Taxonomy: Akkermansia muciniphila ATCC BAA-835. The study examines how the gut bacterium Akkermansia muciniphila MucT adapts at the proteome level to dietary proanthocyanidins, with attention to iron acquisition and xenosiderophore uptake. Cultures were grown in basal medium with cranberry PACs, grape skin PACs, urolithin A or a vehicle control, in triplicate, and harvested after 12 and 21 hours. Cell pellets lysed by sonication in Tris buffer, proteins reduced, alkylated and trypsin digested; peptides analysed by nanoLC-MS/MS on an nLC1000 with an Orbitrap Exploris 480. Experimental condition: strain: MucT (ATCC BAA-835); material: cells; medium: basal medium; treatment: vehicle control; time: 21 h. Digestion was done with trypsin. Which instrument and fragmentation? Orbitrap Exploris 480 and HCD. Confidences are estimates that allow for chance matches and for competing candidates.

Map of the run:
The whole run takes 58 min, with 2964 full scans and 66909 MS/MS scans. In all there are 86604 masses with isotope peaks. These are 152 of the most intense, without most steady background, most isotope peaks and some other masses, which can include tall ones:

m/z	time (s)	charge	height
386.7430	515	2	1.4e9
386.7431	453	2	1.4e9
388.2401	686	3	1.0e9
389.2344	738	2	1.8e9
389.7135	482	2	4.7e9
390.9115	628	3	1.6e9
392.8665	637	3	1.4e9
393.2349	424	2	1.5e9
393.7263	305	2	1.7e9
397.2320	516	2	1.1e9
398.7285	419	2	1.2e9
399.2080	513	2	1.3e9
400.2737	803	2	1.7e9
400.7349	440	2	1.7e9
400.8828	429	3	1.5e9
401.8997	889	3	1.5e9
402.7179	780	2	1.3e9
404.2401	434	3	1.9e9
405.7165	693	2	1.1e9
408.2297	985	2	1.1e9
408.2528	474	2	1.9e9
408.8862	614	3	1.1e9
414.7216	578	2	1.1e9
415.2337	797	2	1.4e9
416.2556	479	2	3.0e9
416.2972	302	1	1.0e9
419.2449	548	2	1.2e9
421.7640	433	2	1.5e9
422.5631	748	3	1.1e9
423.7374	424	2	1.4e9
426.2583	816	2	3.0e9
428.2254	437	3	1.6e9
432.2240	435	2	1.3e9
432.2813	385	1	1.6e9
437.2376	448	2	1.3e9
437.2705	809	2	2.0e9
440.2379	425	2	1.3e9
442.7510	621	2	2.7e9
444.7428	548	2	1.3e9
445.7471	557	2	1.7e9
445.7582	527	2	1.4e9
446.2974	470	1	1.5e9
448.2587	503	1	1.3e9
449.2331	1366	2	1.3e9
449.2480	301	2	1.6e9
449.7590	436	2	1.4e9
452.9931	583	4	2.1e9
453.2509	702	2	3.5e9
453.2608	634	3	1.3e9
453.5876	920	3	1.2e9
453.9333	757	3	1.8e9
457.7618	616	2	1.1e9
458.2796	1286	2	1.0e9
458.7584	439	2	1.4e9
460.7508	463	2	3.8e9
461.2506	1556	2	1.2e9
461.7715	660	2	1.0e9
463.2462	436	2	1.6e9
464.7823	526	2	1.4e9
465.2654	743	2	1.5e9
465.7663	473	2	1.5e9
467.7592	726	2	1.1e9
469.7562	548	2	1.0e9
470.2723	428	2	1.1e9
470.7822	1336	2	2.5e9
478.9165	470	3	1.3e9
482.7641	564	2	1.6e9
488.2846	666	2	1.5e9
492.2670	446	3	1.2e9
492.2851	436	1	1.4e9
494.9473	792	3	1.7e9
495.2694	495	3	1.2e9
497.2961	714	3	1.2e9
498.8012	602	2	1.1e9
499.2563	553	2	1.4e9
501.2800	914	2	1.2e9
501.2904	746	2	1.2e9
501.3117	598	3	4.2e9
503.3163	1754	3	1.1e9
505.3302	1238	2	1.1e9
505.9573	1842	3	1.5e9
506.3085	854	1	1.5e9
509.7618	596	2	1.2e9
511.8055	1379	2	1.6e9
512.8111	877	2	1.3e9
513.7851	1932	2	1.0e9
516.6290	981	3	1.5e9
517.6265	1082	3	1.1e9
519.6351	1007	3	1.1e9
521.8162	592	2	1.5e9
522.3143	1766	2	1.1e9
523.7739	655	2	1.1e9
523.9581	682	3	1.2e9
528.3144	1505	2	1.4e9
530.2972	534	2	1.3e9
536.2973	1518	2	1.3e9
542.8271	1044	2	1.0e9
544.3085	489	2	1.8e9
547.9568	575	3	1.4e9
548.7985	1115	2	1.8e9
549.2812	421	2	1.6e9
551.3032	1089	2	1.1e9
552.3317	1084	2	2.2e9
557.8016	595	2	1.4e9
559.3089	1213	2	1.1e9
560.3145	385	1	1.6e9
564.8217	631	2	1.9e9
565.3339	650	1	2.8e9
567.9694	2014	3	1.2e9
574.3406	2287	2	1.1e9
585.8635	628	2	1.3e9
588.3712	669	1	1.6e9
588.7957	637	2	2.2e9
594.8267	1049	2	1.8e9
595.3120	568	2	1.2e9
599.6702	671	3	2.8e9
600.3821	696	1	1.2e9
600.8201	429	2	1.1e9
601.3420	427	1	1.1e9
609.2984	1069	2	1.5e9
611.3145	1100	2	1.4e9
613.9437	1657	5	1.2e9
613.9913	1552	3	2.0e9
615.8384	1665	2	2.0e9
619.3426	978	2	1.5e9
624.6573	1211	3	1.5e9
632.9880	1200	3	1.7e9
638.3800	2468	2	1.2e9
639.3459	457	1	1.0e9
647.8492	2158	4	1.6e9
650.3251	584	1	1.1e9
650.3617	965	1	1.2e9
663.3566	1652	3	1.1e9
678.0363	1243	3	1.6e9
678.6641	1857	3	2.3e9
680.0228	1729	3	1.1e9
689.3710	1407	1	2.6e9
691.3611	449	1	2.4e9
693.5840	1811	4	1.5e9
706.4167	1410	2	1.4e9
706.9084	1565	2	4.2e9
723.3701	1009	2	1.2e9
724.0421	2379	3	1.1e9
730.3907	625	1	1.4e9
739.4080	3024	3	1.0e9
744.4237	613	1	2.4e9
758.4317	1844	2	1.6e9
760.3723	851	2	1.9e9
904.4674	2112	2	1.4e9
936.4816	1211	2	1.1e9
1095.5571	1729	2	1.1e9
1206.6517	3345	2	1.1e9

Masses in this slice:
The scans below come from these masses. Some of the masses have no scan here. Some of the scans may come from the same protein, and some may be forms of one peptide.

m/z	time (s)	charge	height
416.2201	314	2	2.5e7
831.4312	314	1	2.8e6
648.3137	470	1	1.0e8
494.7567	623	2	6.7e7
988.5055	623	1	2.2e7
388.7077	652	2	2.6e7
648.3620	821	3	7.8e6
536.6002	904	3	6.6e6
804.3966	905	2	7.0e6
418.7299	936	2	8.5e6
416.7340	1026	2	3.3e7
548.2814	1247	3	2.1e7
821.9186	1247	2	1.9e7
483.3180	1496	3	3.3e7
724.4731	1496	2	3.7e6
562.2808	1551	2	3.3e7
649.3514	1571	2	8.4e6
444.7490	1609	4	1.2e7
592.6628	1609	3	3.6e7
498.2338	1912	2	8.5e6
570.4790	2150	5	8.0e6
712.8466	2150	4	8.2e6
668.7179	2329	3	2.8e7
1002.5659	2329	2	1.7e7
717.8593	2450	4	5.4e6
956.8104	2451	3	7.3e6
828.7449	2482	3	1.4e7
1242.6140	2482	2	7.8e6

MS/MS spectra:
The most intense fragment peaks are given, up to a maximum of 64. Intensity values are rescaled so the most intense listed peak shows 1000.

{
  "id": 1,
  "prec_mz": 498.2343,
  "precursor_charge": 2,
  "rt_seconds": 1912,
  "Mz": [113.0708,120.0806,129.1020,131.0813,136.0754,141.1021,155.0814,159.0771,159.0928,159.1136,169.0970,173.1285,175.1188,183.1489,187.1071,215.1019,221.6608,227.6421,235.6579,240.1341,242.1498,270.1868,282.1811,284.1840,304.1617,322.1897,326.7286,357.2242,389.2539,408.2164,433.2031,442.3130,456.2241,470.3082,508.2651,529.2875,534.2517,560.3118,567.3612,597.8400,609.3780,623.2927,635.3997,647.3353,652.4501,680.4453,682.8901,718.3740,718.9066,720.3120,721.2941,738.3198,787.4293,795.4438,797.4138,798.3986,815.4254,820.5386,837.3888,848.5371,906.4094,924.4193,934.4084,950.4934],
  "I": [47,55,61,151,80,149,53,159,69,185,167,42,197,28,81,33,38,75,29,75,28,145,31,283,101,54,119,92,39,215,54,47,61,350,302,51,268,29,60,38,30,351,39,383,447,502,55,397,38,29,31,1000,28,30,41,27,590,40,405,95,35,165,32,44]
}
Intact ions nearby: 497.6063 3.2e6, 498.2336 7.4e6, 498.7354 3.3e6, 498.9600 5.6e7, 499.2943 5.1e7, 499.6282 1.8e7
Fragment matches: 120.0806 = imm(F); 131.0813 = a2; 159.0771 = b2; 159.0928 = imm(W); 175.1188 = y1; 240.1341 = b3-H2O; 322.1897 = y2; 508.2651 = y3; 623.2927 = y4; 720.3120 = y5-H2O; 721.2941 = y5-NH3; 738.3198 = y5; 837.3888 = y6; 906.4094 = y7-H2O; 924.4193 = y7
Interpretation: ASVDDWFR
Probability correct: 99%
Protein: Uncharacterized protein (Amuc_1368, B2UKR9)
Another precursor seems to contribute: SIRLPIPALTEER (3+), giving 304.1617 = y2; 357.2242 = b3; 433.2031 = y3; 470.3082 = b4; 534.2517 = y4; 567.3612 = b5; 647.3353 = y5; 680.4453 = b6; 718.3740 = y6; 815.4254 = y7; 848.5371 = b8

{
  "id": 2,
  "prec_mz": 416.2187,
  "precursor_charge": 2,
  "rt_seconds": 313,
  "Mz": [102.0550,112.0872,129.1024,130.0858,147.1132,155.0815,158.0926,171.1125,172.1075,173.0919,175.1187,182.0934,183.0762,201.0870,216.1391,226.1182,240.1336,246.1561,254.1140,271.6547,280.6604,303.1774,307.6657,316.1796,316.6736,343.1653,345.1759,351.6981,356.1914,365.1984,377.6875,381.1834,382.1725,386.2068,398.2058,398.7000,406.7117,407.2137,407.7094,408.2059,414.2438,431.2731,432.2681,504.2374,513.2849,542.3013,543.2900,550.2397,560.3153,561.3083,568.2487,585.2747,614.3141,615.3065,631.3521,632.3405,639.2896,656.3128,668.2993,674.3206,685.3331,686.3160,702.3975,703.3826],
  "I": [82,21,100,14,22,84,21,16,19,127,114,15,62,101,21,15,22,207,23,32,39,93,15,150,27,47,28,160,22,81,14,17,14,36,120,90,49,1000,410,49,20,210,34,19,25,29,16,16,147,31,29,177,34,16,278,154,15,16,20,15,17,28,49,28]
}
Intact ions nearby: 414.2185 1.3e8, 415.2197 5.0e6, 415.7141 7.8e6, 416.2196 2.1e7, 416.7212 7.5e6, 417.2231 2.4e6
Fragment matches: 102.0550 = a1; 112.0872 = imm(R-NH3); 158.0926 = y1-NH3; 173.0919 = a2; 175.1187 = y1; 183.0762 = b2-H2O; 201.0870 = b2; 254.1140 = b3-H2O; 271.6547 = y4-H2O++; 280.6604 = y4++; 303.1774 = y2; 307.6657 = y5-NH3++; 316.1796 = y5++; 351.6981 = y6++; 407.2137 = parent-H2O++; 407.7094 = parent-NH3++; 414.2438 = y3-NH3; 431.2731 = y3; 542.3013 = y4-H2O; 543.2900 = y4-NH3; 560.3153 = y4; 631.3521 = y5
Interpretation: EAAEKQR
Probability correct: 99%
Protein: Peptidase M60 domain-containing protein (Amuc_1514, B2ULE8)

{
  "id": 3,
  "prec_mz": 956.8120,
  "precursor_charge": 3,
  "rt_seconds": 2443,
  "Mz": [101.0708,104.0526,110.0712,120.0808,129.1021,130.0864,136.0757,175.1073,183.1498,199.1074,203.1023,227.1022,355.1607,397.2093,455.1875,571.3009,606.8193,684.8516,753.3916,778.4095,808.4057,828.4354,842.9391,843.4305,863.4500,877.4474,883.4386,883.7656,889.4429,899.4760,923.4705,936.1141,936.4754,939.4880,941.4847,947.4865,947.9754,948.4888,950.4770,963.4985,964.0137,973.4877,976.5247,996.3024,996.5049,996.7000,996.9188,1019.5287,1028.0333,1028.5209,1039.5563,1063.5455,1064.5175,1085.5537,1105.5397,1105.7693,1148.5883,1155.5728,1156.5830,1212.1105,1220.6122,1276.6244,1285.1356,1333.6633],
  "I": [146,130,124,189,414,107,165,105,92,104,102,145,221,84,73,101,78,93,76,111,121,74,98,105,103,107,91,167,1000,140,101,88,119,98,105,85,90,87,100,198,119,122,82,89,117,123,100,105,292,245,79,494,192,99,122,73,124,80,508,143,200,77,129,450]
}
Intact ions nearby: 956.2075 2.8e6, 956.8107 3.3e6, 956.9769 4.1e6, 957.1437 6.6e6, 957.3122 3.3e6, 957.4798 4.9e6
Fragment matches: 101.0708 = imm(Q); 104.0526 = imm(M); 175.1073 = a2; 203.1023 = b2; 355.1607 = internal-PEQ; 571.3009 = y9++; 606.8193 = y10++; 778.4095 = y13++; 842.9391 = y14++; 889.4429 = y22+++; 899.4760 = y15++; 963.4985 = y16++; 1028.0333 = y17++; 1063.5455 = y18++; 1156.5830 = y19++; 1212.1105 = y20-NH3++; 1220.6122 = y20++; 1276.6244 = y21-NH3++; 1285.1356 = y21++; 1333.6633 = y22++
Interpretation: TTPEQWAEQLENTKAPWGEIRMPR
Probability correct: 99%
Protein: Peptidase M60 domain-containing protein (Amuc_1514, B2ULE8)

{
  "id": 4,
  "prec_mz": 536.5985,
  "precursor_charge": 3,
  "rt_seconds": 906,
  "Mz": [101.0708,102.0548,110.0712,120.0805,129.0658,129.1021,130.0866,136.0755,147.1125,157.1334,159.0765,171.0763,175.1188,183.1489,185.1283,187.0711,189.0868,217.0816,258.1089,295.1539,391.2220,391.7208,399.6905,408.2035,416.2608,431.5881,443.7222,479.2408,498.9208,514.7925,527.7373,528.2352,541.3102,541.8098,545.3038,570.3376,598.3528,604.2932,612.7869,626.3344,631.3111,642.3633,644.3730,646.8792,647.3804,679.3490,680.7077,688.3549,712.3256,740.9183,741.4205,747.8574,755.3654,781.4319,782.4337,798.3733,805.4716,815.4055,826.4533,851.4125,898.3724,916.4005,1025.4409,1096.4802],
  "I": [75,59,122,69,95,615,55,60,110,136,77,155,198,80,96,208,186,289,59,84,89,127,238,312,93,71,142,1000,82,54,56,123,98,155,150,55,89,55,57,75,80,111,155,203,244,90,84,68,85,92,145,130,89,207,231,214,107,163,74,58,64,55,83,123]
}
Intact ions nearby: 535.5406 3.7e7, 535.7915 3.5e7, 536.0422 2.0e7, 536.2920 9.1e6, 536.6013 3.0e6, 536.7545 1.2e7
Fragment matches: 101.0708 = imm(Q); 102.0548 = imm(E); 129.1021 = y1-H2O; 130.0866 = y1-NH3; 136.0755 = imm(Y); 147.1125 = y1; 157.1334 = a2; 185.1283 = b2; 604.2932 = y5; 612.7869 = y10++; 747.8574 = y13++; 1025.4409 = y8; 1096.4802 = y9
Interpretation: LAAQKAYEEAQEEK
Probability correct: 90%
Protein: Peptidase M60 domain-containing protein (Amuc_1514, B2ULE8)
Another precursor seems to contribute: TDTDVKSTPLATKHVELGAR (4+), giving 175.1188 = y1; 217.0816 = b2; 416.2608 = y4; 545.3038 = y5; 644.3730 = y6; 781.4319 = y7

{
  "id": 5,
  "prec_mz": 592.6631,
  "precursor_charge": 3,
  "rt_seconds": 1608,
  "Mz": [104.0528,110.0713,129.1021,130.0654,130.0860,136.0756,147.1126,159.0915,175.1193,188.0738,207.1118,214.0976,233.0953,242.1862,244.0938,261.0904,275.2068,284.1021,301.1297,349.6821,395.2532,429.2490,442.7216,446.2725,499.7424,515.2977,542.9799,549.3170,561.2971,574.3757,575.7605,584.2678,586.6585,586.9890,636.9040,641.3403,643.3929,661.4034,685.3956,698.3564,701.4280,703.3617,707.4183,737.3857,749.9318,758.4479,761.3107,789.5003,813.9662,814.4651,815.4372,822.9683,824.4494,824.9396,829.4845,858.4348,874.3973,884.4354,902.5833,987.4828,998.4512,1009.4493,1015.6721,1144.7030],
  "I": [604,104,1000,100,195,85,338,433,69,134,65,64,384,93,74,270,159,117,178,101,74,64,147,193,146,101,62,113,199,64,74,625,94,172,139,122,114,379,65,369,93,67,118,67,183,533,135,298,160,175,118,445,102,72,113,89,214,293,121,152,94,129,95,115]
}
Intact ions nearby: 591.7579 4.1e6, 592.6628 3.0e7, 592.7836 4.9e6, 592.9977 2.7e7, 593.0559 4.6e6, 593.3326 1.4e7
Fragment matches: 104.0528 = imm(M); 129.1021 = y1-H2O; 130.0860 = y1-NH3; 147.1126 = y1; 159.0915 = imm(W); 233.0953 = a2; 242.1862 = internal-IK; 244.0938 = internal-EN; 261.0904 = b2; 275.2068 = y2; 395.2532 = y6++; 515.2977 = internal-IKSW; 574.3757 = y4; 586.6585 = parent-H2O+++; 586.9890 = parent-NH3+++; 636.9040 = y10++; 643.3929 = y5-H2O; 661.4034 = y5; 701.4280 = y11++; 749.9318 = y12-NH3++; 758.4479 = y12++; 761.3107 = b6; 789.5003 = y6; 813.9662 = y13-H2O++; 814.4651 = y13-H2O++ 13C; 815.4372 = b13++; 822.9683 = y13++; 874.3973 = b7; 902.5833 = y7; 987.4828 = b8; 1015.6721 = y8; 1144.7030 = y9
Interpretation: MENEKELIKSWLKK
Probability correct: 99%
Protein: Uncharacterized protein (Amuc_1368, B2UKR9)
Another precursor seems to contribute: WNWHDGLTR (2+), giving 175.1193 = y1; 301.1297 = b2; 446.2725 = y4; 561.2971 = y5; 698.3564 = y6; 884.4354 = y7

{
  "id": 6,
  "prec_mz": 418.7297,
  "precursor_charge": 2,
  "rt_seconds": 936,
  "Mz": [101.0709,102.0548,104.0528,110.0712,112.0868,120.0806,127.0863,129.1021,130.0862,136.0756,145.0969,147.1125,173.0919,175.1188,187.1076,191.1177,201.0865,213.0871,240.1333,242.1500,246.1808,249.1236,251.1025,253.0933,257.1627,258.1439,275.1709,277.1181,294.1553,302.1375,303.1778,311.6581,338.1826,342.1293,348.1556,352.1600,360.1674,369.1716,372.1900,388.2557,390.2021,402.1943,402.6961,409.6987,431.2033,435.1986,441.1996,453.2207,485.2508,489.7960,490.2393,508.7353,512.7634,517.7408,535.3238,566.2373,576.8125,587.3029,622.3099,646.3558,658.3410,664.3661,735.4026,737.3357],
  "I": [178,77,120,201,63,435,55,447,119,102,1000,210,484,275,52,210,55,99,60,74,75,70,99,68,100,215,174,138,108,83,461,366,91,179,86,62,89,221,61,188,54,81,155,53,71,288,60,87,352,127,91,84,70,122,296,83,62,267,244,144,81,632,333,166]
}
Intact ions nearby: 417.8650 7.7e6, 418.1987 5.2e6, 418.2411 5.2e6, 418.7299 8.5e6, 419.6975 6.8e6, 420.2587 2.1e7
Fragment matches: 101.0709 = imm(Q); 102.0548 = imm(E); 120.0806 = imm(F); 129.1021 = y1-H2O; 130.0862 = y1-NH3; 145.0969 = a2; 147.1125 = y1; 173.0919 = b2; 257.1627 = y2-H2O; 258.1439 = y2-NH3; 275.1709 = y2; 302.1375 = b3; 348.1556 = internal-AEF; 372.1900 = internal-EFL-H2O; 388.2557 = y3; 390.2021 = internal-EFL; 535.3238 = y4; 646.3558 = y5-H2O; 664.3661 = y5; 735.4026 = y6
Interpretation: TAEFLQK
Probability correct: 99%
Protein: Peptidase M60 domain-containing protein (Amuc_1514, B2ULE8)

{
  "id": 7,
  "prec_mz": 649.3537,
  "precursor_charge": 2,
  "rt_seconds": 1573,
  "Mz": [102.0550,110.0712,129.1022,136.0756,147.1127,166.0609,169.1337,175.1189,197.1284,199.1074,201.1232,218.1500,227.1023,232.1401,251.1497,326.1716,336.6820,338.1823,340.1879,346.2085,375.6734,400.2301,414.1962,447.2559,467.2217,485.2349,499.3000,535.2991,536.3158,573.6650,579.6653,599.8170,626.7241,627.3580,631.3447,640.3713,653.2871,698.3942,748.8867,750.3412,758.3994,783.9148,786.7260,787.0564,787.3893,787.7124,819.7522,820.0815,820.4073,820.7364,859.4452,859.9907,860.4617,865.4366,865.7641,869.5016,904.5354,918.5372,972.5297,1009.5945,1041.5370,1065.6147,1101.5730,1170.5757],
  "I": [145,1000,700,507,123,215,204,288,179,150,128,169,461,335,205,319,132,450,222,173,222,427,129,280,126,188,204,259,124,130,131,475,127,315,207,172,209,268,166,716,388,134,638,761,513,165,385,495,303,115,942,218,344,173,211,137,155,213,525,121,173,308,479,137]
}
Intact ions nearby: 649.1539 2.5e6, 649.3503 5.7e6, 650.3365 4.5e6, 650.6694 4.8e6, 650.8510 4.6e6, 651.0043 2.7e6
Fragment matches: 102.0550 = imm(E); 169.1337 = a2; 175.1189 = y1; 197.1284 = b2; 232.1401 = y2; 326.1716 = b3; 340.1879 = internal-PEI; 400.2301 = y4; 499.3000 = y5; 599.8170 = y11++; 627.3580 = y6; 758.3994 = y7; 859.4452 = y8; 972.5297 = y9; 1101.5730 = y10
Interpretation: VPEITMQVPAGR
Probability correct: 99%
Protein: Peptidase M60 domain-containing protein (Amuc_1514, B2ULE8)

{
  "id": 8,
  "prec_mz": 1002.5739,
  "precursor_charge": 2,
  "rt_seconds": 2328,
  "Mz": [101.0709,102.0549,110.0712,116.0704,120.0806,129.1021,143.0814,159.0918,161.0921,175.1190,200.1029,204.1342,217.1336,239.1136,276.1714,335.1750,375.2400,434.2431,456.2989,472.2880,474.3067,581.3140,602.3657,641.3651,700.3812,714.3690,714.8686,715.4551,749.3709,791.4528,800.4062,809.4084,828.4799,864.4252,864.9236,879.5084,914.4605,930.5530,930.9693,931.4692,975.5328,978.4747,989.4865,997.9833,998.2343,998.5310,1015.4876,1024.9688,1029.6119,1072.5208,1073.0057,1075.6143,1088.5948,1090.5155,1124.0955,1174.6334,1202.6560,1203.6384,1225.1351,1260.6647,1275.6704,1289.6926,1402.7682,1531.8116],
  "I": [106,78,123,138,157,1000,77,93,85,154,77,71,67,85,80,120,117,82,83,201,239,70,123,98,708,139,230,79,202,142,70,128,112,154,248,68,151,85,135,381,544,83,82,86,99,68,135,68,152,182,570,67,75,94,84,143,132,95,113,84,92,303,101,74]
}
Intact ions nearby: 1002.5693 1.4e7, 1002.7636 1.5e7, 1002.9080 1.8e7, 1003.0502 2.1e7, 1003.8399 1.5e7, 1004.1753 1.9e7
Fragment matches: 101.0709 = imm(Q); 120.0806 = imm(F); 129.1021 = y1-H2O; 204.1342 = y2; 335.1750 = y3; 375.2400 = b3; 434.2431 = y4; 456.2989 = b4-H2O; 474.3067 = b4; 581.3140 = y5; 602.3657 = b5; 641.3651 = internal-PSPLFV; 715.4551 = b6; 791.4528 = y7; 879.5084 = y17++; 930.5530 = b9; 975.5328 = y9; 1029.6119 = b10; 1202.6560 = y12; 1289.6926 = y13; 1402.7682 = y14
Interpretation: VFKVQISGAVPSPLFVMGK
Probability correct: 99%
Protein: Peptidase M60 domain-containing protein (Amuc_1514, B2ULE8)

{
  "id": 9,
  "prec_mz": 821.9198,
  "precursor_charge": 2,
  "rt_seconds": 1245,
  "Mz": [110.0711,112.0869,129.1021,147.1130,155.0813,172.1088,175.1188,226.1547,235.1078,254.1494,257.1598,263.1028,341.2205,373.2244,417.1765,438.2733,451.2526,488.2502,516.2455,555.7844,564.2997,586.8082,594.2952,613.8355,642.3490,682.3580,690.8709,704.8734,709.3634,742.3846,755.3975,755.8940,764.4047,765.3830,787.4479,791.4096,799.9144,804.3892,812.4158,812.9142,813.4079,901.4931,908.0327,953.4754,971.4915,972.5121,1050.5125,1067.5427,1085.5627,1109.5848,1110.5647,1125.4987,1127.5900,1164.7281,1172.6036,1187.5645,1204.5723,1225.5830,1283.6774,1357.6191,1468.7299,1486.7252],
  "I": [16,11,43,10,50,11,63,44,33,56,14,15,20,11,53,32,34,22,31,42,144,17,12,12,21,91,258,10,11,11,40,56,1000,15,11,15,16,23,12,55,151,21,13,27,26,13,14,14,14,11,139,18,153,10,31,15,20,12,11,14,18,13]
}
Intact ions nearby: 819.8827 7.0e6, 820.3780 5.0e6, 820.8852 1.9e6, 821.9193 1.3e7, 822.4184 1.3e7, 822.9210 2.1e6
Fragment matches: 112.0869 = imm(R-NH3); 155.0813 = internal-PG; 175.1188 = y1; 235.1078 = a2; 254.1494 = internal-PGV; 263.1028 = b2; 417.1765 = b4; 451.2526 = y8++; 488.2502 = a5; 516.2455 = b5; 555.7844 = y10-NH3++; 564.2997 = y10++; 613.8355 = y11++; 642.3490 = y12++; 682.3580 = y13-NH3++; 690.8709 = y13++; 755.3975 = y14-H2O++; 755.8940 = y14-NH3++; 764.4047 = y14++; 787.4479 = y7; 812.9142 = parent-H2O++; 813.4079 = parent-NH3++; 901.4931 = y8; 1109.5848 = y10-H2O; 1110.5647 = y10-NH3; 1127.5900 = y10; 1283.6774 = y12; 1468.7299 = b14
Interpretation: DFPGVPENGAQTVRR
Probability correct: 99%
Protein: Peptidase M60 domain-containing protein (Amuc_1514, B2ULE8)

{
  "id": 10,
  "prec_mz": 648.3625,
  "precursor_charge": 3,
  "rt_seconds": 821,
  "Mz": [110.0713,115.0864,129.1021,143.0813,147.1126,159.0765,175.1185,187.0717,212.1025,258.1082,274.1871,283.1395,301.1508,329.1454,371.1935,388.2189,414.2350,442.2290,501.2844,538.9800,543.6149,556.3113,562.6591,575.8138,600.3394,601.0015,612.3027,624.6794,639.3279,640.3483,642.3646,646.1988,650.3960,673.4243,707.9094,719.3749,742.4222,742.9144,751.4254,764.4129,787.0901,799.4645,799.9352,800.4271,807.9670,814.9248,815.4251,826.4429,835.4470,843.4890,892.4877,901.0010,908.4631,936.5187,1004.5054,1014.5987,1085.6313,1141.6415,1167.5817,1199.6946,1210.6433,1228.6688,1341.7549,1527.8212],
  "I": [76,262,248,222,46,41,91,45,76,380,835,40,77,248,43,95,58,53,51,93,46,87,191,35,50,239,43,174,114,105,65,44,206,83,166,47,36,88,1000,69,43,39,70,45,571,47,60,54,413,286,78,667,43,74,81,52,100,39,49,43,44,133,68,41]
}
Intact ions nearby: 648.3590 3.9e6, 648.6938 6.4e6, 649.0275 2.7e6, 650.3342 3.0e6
Fragment matches: none made
Interpretation: none found

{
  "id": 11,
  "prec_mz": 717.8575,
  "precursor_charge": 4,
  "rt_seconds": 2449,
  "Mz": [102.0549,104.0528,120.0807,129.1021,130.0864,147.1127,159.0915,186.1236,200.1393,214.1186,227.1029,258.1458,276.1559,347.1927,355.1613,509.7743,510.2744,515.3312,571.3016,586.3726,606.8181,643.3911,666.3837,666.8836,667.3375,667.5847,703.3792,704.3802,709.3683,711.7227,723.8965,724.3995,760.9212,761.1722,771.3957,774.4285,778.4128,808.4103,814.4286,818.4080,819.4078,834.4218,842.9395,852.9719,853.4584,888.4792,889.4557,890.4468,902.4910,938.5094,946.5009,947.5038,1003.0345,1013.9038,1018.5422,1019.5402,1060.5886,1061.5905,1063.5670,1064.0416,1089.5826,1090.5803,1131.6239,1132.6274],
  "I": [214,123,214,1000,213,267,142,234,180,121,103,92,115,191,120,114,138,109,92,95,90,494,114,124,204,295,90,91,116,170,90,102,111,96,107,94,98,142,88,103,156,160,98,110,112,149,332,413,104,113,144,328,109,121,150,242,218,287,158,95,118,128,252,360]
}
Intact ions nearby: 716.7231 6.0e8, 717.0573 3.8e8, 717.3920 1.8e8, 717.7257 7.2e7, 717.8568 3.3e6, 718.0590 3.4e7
Same neutral mass as scan 3, at another charge and at about the same time. The peaks in common include that scan's y9++, y10++, y13++, y14++ and y22+++.
Fragment matches: 102.0549 = imm(E); 104.0528 = imm(M); 159.0915 = imm(W); 571.3016 = y9++; 606.8181 = y10++; 667.3375 = y22++++; 667.5847 = y22++++ 13C; 709.3683 = y18+++; 771.3957 = y19+++; 778.4128 = y13++; 834.4218 = y14-NH3++; 842.9395 = y14++; 889.4557 = y22+++
Interpretation: TTPEQWAEQLENTKAPWGEIRMPR
Probability correct: 90%
Protein: Peptidase M60 domain-containing protein (Amuc_1514, B2ULE8)
Another precursor seems to contribute: LAERFESLLAKADAWVAEK (3+), giving 147.1127 = y1; 276.1559 = y2; 347.1927 = y3; 703.3792 = y6; 818.4080 = y7; 946.5009 = b8

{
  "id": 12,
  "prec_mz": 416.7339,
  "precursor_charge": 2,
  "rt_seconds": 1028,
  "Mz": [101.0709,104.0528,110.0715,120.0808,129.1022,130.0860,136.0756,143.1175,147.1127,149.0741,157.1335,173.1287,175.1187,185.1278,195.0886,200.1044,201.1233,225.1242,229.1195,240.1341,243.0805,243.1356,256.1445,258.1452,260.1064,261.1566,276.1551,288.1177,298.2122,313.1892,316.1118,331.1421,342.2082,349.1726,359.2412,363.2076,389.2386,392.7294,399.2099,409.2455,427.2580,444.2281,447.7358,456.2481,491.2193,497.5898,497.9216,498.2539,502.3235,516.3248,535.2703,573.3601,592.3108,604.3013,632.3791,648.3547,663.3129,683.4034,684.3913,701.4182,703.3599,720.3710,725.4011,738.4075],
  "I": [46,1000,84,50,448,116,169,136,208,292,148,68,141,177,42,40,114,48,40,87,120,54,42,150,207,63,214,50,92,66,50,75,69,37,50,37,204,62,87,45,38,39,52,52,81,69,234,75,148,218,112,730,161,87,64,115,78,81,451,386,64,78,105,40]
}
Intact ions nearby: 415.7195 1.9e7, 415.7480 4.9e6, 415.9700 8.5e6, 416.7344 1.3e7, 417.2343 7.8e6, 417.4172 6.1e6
Fragment matches: 101.0709 = imm(Q); 104.0528 = imm(M); 129.1022 = y1-H2O; 130.0860 = y1-NH3; 147.1127 = y1; 157.1335 = internal-AL-CO; 185.1278 = internal-AL; 200.1044 = internal-QA; 225.1242 = internal-LE-H2O; 243.0805 = b2-NH3; 243.1356 = internal-LE; 258.1452 = y2-H2O; 260.1064 = b2; 276.1551 = y2; 298.2122 = internal-ALL; 313.1892 = internal-QAL; 331.1421 = b3; 342.2082 = y6-H2O++; 389.2386 = y3; 427.2580 = internal-ALLE; 444.2281 = b4; 502.3235 = y4; 573.3601 = y5; 683.4034 = y6-H2O; 684.3913 = y6-NH3; 701.4182 = y6
Interpretation: MQALLEK
Probability correct: 99%
Protein: Peptidase M60 domain-containing protein (Amuc_1514, B2ULE8)

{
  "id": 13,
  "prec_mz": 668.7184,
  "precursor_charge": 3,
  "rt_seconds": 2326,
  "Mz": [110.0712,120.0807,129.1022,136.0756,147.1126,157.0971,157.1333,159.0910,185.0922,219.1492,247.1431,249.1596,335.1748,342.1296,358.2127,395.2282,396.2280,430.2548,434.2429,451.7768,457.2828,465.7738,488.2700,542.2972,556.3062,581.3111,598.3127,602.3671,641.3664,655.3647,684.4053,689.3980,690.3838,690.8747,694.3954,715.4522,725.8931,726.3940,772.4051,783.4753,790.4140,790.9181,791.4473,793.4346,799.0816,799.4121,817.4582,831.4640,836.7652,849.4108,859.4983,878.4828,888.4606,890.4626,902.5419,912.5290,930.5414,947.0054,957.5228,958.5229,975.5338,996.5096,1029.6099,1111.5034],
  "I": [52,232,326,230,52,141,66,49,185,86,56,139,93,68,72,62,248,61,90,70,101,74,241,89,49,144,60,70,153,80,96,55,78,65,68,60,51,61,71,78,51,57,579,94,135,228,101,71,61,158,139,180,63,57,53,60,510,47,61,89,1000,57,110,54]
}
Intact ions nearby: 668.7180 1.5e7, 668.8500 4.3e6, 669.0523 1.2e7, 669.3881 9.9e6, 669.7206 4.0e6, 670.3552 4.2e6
The same neutral mass as scan 8, at another charge and at about the same time. The peaks in common include scan 8's b6, b9, b10, y3, y4, y5, y7 and y9.
Fragment matches: 120.0807 = imm(F); 129.1022 = y1-H2O; 147.1126 = y1; 157.0971 = internal-PS-CO; 185.0922 = internal-PS; 219.1492 = a2; 247.1431 = b2; 335.1748 = y3; 358.2127 = b3-NH3; 395.2282 = internal-PSPL; 396.2280 = y7++; 430.2548 = b8++; 434.2429 = y4; 457.2828 = b4-NH3; 465.7738 = b9++; 488.2700 = y9++; 542.2972 = internal-PSPLF; 581.3111 = y5; 602.3671 = b5; 641.3664 = internal-PSPLFV; 694.3954 = y6; 715.4522 = b6; 791.4473 = y7; 859.4983 = b8; 878.4828 = y8; 902.5419 = a9; 912.5290 = b9-H2O; 930.5414 = b9; 957.5228 = y9-H2O; 975.5338 = y9; 1029.6099 = b10
Interpretation: VFKVQISGAVPSPLFVMGK
Probability correct: 99%
Protein: Peptidase M60 domain-containing protein (Amuc_1514, B2ULE8)

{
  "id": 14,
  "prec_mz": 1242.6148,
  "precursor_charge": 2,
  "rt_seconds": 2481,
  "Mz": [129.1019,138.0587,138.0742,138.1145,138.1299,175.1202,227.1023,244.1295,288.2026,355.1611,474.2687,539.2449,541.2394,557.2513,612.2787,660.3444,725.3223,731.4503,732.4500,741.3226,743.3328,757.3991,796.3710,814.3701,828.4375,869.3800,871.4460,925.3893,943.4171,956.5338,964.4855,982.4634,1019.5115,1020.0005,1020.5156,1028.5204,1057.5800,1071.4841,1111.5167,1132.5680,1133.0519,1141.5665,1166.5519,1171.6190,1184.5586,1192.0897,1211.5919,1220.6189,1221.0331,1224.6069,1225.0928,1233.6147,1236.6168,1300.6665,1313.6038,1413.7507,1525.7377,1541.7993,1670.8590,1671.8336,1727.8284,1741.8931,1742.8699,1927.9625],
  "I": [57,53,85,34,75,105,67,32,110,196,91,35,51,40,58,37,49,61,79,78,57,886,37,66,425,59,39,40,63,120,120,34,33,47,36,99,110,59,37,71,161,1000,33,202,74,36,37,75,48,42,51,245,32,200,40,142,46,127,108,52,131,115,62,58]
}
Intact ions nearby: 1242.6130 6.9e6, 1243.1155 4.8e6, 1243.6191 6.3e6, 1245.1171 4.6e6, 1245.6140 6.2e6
Compared with scan 3, the neutral mass is about 384.20 Da lighter. Moved by the same mass, divided by the ion's charge: that scan's y18++ to 871.4460 (y15++ here), y19++ to 964.4855 (y16++ here), y20++ to 1028.5204 (y17++ here), y22++ to 1141.5665 (y19++ here).
Fragment matches: 175.1202 = y1; 227.1023 = internal-PE; 288.2026 = y2; 355.1611 = internal-PEQ; 474.2687 = y4; 539.2449 = b5-H2O; 541.2394 = internal-PEQW; 557.2513 = b5; 612.2787 = internal-PEQWA; 660.3444 = y5; 725.3223 = b6-H2O; 741.3226 = internal-PEQWAE; 743.3328 = b6; 757.3991 = y6; 796.3710 = b7-H2O; 814.3701 = b7; 828.4375 = y7; 871.4460 = y15++; 943.4171 = b8; 956.5338 = y8; 964.4855 = y16++; 1019.5115 = y17-H2O++; 1020.0005 = y17-NH3++; 1028.5204 = y17++; 1057.5800 = y9; 1071.4841 = b9; 1132.5680 = y19-H2O++; 1133.0519 = y19-NH3++; 1141.5665 = y19++; 1166.5519 = b10-H2O; 1171.6190 = y10; 1184.5586 = b10; 1192.0897 = y20++; 1233.6147 = parent-H2O++; 1300.6665 = y11; 1313.6038 = b11; 1413.7507 = y12; 1541.7993 = y13; 1670.8590 = y14; 1727.8284 = b15; 1741.8931 = y15; 1927.9625 = y16
Interpretation: TTPEQWAEQLENTKAPWGEIR
Probability correct: 99%
Protein: Peptidase M60 domain-containing protein (Amuc_1514, B2ULE8)

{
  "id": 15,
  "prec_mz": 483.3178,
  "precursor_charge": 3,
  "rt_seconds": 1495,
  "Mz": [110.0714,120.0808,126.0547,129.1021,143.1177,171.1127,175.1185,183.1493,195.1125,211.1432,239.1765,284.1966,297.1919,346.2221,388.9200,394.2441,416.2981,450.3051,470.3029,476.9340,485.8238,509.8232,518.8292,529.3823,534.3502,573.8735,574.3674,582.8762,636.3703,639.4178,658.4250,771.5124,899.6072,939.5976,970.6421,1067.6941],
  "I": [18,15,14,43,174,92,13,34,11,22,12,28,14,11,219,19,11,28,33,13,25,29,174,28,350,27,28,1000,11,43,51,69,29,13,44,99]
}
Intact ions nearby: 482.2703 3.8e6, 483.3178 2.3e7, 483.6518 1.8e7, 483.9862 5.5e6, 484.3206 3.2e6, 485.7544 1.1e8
Fragment matches: 129.1021 = y1-H2O; 143.1177 = a2; 171.1127 = b2; 183.1493 = internal-IP-CO; 195.1125 = internal-PP; 211.1432 = internal-IP; 284.1966 = b3; 297.1919 = internal-PAK; 388.9200 = y10+++; 394.2441 = internal-PPAK; 416.2981 = y3; 450.3051 = y7++; 485.8238 = y8++; 529.3823 = y4; 534.3502 = y9++; 573.8735 = y10-H2O++; 574.3674 = y10-NH3++; 582.8762 = y10++; 636.3703 = internal-PPAKLE; 639.4178 = y11++; 658.4250 = y5; 771.5124 = y6; 899.6072 = y7; 970.6421 = y8; 1067.6941 = y9
Interpretation: GIIPPAKLELIRK
Probability correct: 99%
Protein: Uncharacterized protein (Amuc_1368, B2UKR9)

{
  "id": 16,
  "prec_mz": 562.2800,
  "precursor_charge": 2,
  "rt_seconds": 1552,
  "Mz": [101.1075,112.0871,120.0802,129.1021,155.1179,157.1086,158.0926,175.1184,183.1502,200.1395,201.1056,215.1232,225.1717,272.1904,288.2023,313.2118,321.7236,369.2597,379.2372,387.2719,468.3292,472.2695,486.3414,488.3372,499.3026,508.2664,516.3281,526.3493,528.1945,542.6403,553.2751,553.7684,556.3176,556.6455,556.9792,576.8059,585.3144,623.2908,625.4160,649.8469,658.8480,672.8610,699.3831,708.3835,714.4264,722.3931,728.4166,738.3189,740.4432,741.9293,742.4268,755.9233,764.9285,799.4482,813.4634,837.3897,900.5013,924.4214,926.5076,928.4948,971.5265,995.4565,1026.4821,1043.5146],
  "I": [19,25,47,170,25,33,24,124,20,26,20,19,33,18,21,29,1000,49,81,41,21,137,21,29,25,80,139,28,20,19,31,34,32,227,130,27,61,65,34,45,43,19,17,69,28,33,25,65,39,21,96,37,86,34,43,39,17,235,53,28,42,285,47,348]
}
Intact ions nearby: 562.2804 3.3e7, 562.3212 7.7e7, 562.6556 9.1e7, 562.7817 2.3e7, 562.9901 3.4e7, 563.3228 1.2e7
Relative to scan 1, the neutral mass is about 128.09 Da heavier. The peaks in common include scan 1's y1, y3, y4, y5, y6 and y7.
Fragment matches: 101.1075 = a1; 112.0871 = imm(R-NH3); 120.0802 = imm(F); 157.1086 = y1-H2O; 158.0926 = y1-NH3; 175.1184 = y1; 200.1395 = b2; 508.2664 = y3; 553.2751 = parent-H2O++; 553.7684 = parent-NH3++; 623.2908 = y4; 738.3189 = y5; 837.3897 = y6; 924.4214 = y7; 995.4565 = y8
Interpretation: KASVDDWFR
Probability correct: 99%
Protein: Uncharacterized protein (Amuc_1368, B2UKR9)
Another precursor seems to contribute: RIVFPEGEDVRVLR (3+), giving 288.2023 = y2; 369.2597 = b3; 387.2719 = y3; 516.3281 = b4; 742.4268 = b6; 799.4482 = b7; 1043.5146 = b9

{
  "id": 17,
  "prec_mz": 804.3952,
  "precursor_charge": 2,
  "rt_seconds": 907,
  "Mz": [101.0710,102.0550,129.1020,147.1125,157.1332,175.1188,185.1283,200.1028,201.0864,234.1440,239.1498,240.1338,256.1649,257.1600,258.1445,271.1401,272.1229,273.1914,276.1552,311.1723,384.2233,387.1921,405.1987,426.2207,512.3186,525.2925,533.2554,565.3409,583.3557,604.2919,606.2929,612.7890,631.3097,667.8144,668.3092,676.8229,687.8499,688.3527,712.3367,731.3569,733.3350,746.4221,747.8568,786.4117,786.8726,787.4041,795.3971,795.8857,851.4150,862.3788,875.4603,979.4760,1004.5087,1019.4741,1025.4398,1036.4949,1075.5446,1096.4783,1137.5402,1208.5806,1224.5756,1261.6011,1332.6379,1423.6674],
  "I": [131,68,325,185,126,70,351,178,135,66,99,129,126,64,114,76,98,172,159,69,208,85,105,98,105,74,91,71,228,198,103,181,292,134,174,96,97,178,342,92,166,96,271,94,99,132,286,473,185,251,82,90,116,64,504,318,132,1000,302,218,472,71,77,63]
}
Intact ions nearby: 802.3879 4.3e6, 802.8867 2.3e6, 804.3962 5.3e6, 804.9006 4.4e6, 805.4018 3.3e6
Same neutral mass as scan 4, at another charge and at about the same time. Recurring here: that scan's b2, y1, y5, y8, y9, y10++ and y13++.
Fragment matches: 101.0710 = imm(Q); 102.0550 = imm(E); 129.1020 = y1-H2O; 147.1125 = y1; 157.1332 = a2; 185.1283 = b2; 200.1028 = internal-AQ; 256.1649 = b3; 257.1600 = internal-QK; 258.1445 = y2-H2O; 271.1401 = internal-AAQ; 276.1552 = y2; 384.2233 = b4; 405.1987 = y3; 512.3186 = b5; 533.2554 = y4; 565.3409 = b6-H2O; 583.3557 = b6; 604.2919 = y5; 612.7890 = y10++; 667.8144 = y11-H2O++; 668.3092 = y11-NH3++; 676.8229 = y11++; 712.3367 = y12++; 733.3350 = y6; 746.4221 = b7; 747.8568 = y13++; 795.3971 = parent-H2O++; 795.8857 = parent-NH3++; 862.3788 = y7; 875.4603 = b8; 1004.5087 = b9; 1025.4398 = y8; 1075.5446 = b10; 1096.4783 = y9; 1224.5756 = y10; 1332.6379 = b12; 1423.6674 = y12
Interpretation: LAAQKAYEEAQEEK
Probability correct: 90%
Protein: Peptidase M60 domain-containing protein (Amuc_1514, B2ULE8)
Another precursor seems to contribute: EAAEATGQYYVNHR (2+), giving 175.1188 = y1; 201.0864 = b2; 272.1229 = b3; 426.2207 = y3; 525.2925 = y4; 688.3527 = y5; 851.4150 = y6; 979.4760 = y7; 1036.4949 = y8; 1137.5402 = y9; 1208.5806 = y10

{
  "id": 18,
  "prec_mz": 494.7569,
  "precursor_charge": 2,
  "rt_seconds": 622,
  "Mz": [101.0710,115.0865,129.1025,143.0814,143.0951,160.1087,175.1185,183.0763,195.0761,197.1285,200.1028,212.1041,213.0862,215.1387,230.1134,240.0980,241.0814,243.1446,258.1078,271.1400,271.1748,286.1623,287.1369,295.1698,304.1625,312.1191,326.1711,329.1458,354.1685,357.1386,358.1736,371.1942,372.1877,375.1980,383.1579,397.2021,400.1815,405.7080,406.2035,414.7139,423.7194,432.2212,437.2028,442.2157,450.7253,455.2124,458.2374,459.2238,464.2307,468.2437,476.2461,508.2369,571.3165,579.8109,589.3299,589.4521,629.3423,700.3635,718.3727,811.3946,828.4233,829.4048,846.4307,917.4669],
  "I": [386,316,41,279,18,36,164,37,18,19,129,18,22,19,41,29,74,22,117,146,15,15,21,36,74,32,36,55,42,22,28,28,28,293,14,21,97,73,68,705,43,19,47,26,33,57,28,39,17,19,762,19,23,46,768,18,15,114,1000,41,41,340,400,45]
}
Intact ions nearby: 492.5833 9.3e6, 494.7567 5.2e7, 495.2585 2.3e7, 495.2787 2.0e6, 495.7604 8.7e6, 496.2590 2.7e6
Fragment matches: 101.0710 = imm(Q); 115.0865 = a2; 143.0814 = b2; 175.1185 = y1; 197.1285 = internal-LT-H2O; 200.1028 = internal-AQ; 215.1387 = internal-LT; 230.1134 = y4-NH3++; 240.0980 = internal-QE-H2O; 243.1446 = a3; 258.1078 = internal-QE; 271.1400 = b3; 286.1623 = y5-H2O++; 287.1369 = y2-NH3; 295.1698 = y5++; 304.1625 = y2; 329.1458 = internal-AQE; 358.1736 = y3-NH3; 371.1942 = internal-QEL; 372.1877 = a4; 375.1980 = y3; 383.1579 = b4-NH3; 400.1815 = b4; 414.7139 = y7-H2O++; 423.7194 = y7++; 450.7253 = y8-NH3++; 458.2374 = y4-H2O; 459.2238 = y4-NH3; 476.2461 = y4; 571.3165 = y5-H2O; 589.3299 = y5; 700.3635 = y6-H2O; 718.3727 = y6; 828.4233 = y7-H2O; 829.4048 = y7-NH3; 846.4307 = y7; 917.4669 = y8
Interpretation: AAQELTAER
Probability correct: 99%
Protein: Peptidase M60 domain-containing protein (Amuc_1514, B2ULE8)

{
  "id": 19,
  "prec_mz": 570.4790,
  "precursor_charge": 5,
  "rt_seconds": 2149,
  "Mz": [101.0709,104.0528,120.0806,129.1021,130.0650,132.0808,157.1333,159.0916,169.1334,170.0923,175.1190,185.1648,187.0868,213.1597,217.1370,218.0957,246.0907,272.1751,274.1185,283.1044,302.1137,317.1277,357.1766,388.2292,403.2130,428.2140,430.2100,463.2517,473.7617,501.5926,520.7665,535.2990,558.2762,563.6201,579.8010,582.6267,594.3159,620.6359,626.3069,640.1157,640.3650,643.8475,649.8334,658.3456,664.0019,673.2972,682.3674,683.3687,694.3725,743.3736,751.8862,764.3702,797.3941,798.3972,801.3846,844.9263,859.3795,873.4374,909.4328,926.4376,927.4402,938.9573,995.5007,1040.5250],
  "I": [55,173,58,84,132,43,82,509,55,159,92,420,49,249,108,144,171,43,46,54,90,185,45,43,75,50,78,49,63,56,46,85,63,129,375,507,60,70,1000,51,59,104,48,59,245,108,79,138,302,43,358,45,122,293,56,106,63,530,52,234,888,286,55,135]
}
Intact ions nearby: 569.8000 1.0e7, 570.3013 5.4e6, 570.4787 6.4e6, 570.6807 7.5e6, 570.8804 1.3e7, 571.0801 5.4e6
Fragment matches: 101.0709 = imm(Q); 104.0528 = imm(M); 159.0916 = imm(W); 175.1190 = y1; 218.0957 = a2; 246.0907 = b2; 274.1185 = internal-DW-CO; 302.1137 = internal-DW; 317.1277 = b3; 357.1766 = internal-LQD; 403.2130 = y3; 428.2140 = internal-ALQD; 430.2100 = b4; 463.2517 = y11+++; 473.7617 = y7++; 501.5926 = y12+++; 558.2762 = b5; 563.6201 = y13+++; 579.8010 = y9++; 582.6267 = y14+++; 626.3069 = y15+++; 643.8475 = y10++; 664.0019 = y16+++; 673.2972 = b6; 694.3725 = y11++; 743.3736 = y12-NH3++; 751.8862 = y12++; 764.3702 = y18+++; 844.9263 = y13++; 859.3795 = b7; 873.4374 = y14++; 938.9573 = y15++; 995.5007 = y16++
Interpretation: NMALQDWIMGWDTKPDRLHHPMR
Probability correct: 99%
Protein: Peptidase M60 domain-containing protein (Amuc_1514, B2ULE8)
Another precursor seems to contribute: VLEDFFNVR (2+), giving 213.1597 = b2; 388.2292 = y3; 535.2990 = y4; 682.3674 = y5; 797.3941 = y6; 926.4376 = y7

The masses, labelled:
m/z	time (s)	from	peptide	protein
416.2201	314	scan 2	EAAEKQR	Peptidase M60 domain-containing protein (B2ULE8)
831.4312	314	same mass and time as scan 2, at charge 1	EAAEKQR	Peptidase M60 domain-containing protein (B2ULE8)
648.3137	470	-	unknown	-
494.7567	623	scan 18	AAQELTAER	Peptidase M60 domain-containing protein (B2ULE8)
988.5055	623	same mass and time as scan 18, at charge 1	AAQELTAER	Peptidase M60 domain-containing protein (B2ULE8)
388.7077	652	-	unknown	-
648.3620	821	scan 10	unknown	-
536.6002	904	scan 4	LAAQKAYEEAQEEK	Peptidase M60 domain-containing protein (B2ULE8)
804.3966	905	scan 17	LAAQKAYEEAQEEK	Peptidase M60 domain-containing protein (B2ULE8)
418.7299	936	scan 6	TAEFLQK	Peptidase M60 domain-containing protein (B2ULE8)
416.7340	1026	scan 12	MQALLEK	Peptidase M60 domain-containing protein (B2ULE8)
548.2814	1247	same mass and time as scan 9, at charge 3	DFPGVPENGAQTVRR	Peptidase M60 domain-containing protein (B2ULE8)
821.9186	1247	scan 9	DFPGVPENGAQTVRR	Peptidase M60 domain-containing protein (B2ULE8)
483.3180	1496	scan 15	GIIPPAKLELIRK	Uncharacterized protein (B2UKR9)
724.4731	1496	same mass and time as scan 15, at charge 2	GIIPPAKLELIRK	Uncharacterized protein (B2UKR9)
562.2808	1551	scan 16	KASVDDWFR	Uncharacterized protein (B2UKR9)
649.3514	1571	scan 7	VPEITMQVPAGR	Peptidase M60 domain-containing protein (B2ULE8)
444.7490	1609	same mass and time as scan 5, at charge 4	MENEKELIKSWLKK	Uncharacterized protein (B2UKR9)
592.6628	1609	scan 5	MENEKELIKSWLKK	Uncharacterized protein (B2UKR9)
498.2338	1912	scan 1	ASVDDWFR	Uncharacterized protein (B2UKR9)
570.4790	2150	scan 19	NMALQDWIMGWDTKPDRLHHPMR	Peptidase M60 domain-containing protein (B2ULE8)
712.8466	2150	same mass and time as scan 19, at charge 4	NMALQDWIMGWDTKPDRLHHPMR	Peptidase M60 domain-containing protein (B2ULE8)
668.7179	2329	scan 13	VFKVQISGAVPSPLFVMGK	Peptidase M60 domain-containing protein (B2ULE8)
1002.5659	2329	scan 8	VFKVQISGAVPSPLFVMGK	Peptidase M60 domain-containing protein (B2ULE8)
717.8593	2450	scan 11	TTPEQWAEQLENTKAPWGEIRMPR	Peptidase M60 domain-containing protein (B2ULE8)
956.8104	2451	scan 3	TTPEQWAEQLENTKAPWGEIRMPR	Peptidase M60 domain-containing protein (B2ULE8)
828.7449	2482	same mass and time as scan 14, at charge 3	TTPEQWAEQLENTKAPWGEIR	Peptidase M60 domain-containing protein (B2ULE8)
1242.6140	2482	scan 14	TTPEQWAEQLENTKAPWGEIR	Peptidase M60 domain-containing protein (B2ULE8)

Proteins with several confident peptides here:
- Scans 1, 5, 15 and 16: 4 peptides of Uncharacterized protein (Amuc_1368, B2UKR9). These scans cover residues 1-14, 30-38 and 41-53 of its 115 residues.
- Scans 2, 3, 4, 6, 7, 8, 9, 11, 12, 13, 14, 17, 18 and 19: 11 peptides of Peptidase M60 domain-containing protein (Amuc_1514, B2ULE8). These scans cover residues 57-65, 74-80, 96-109, 228-234, 254-268, 325-336, 362-404 and 423-452 of its 660 residues.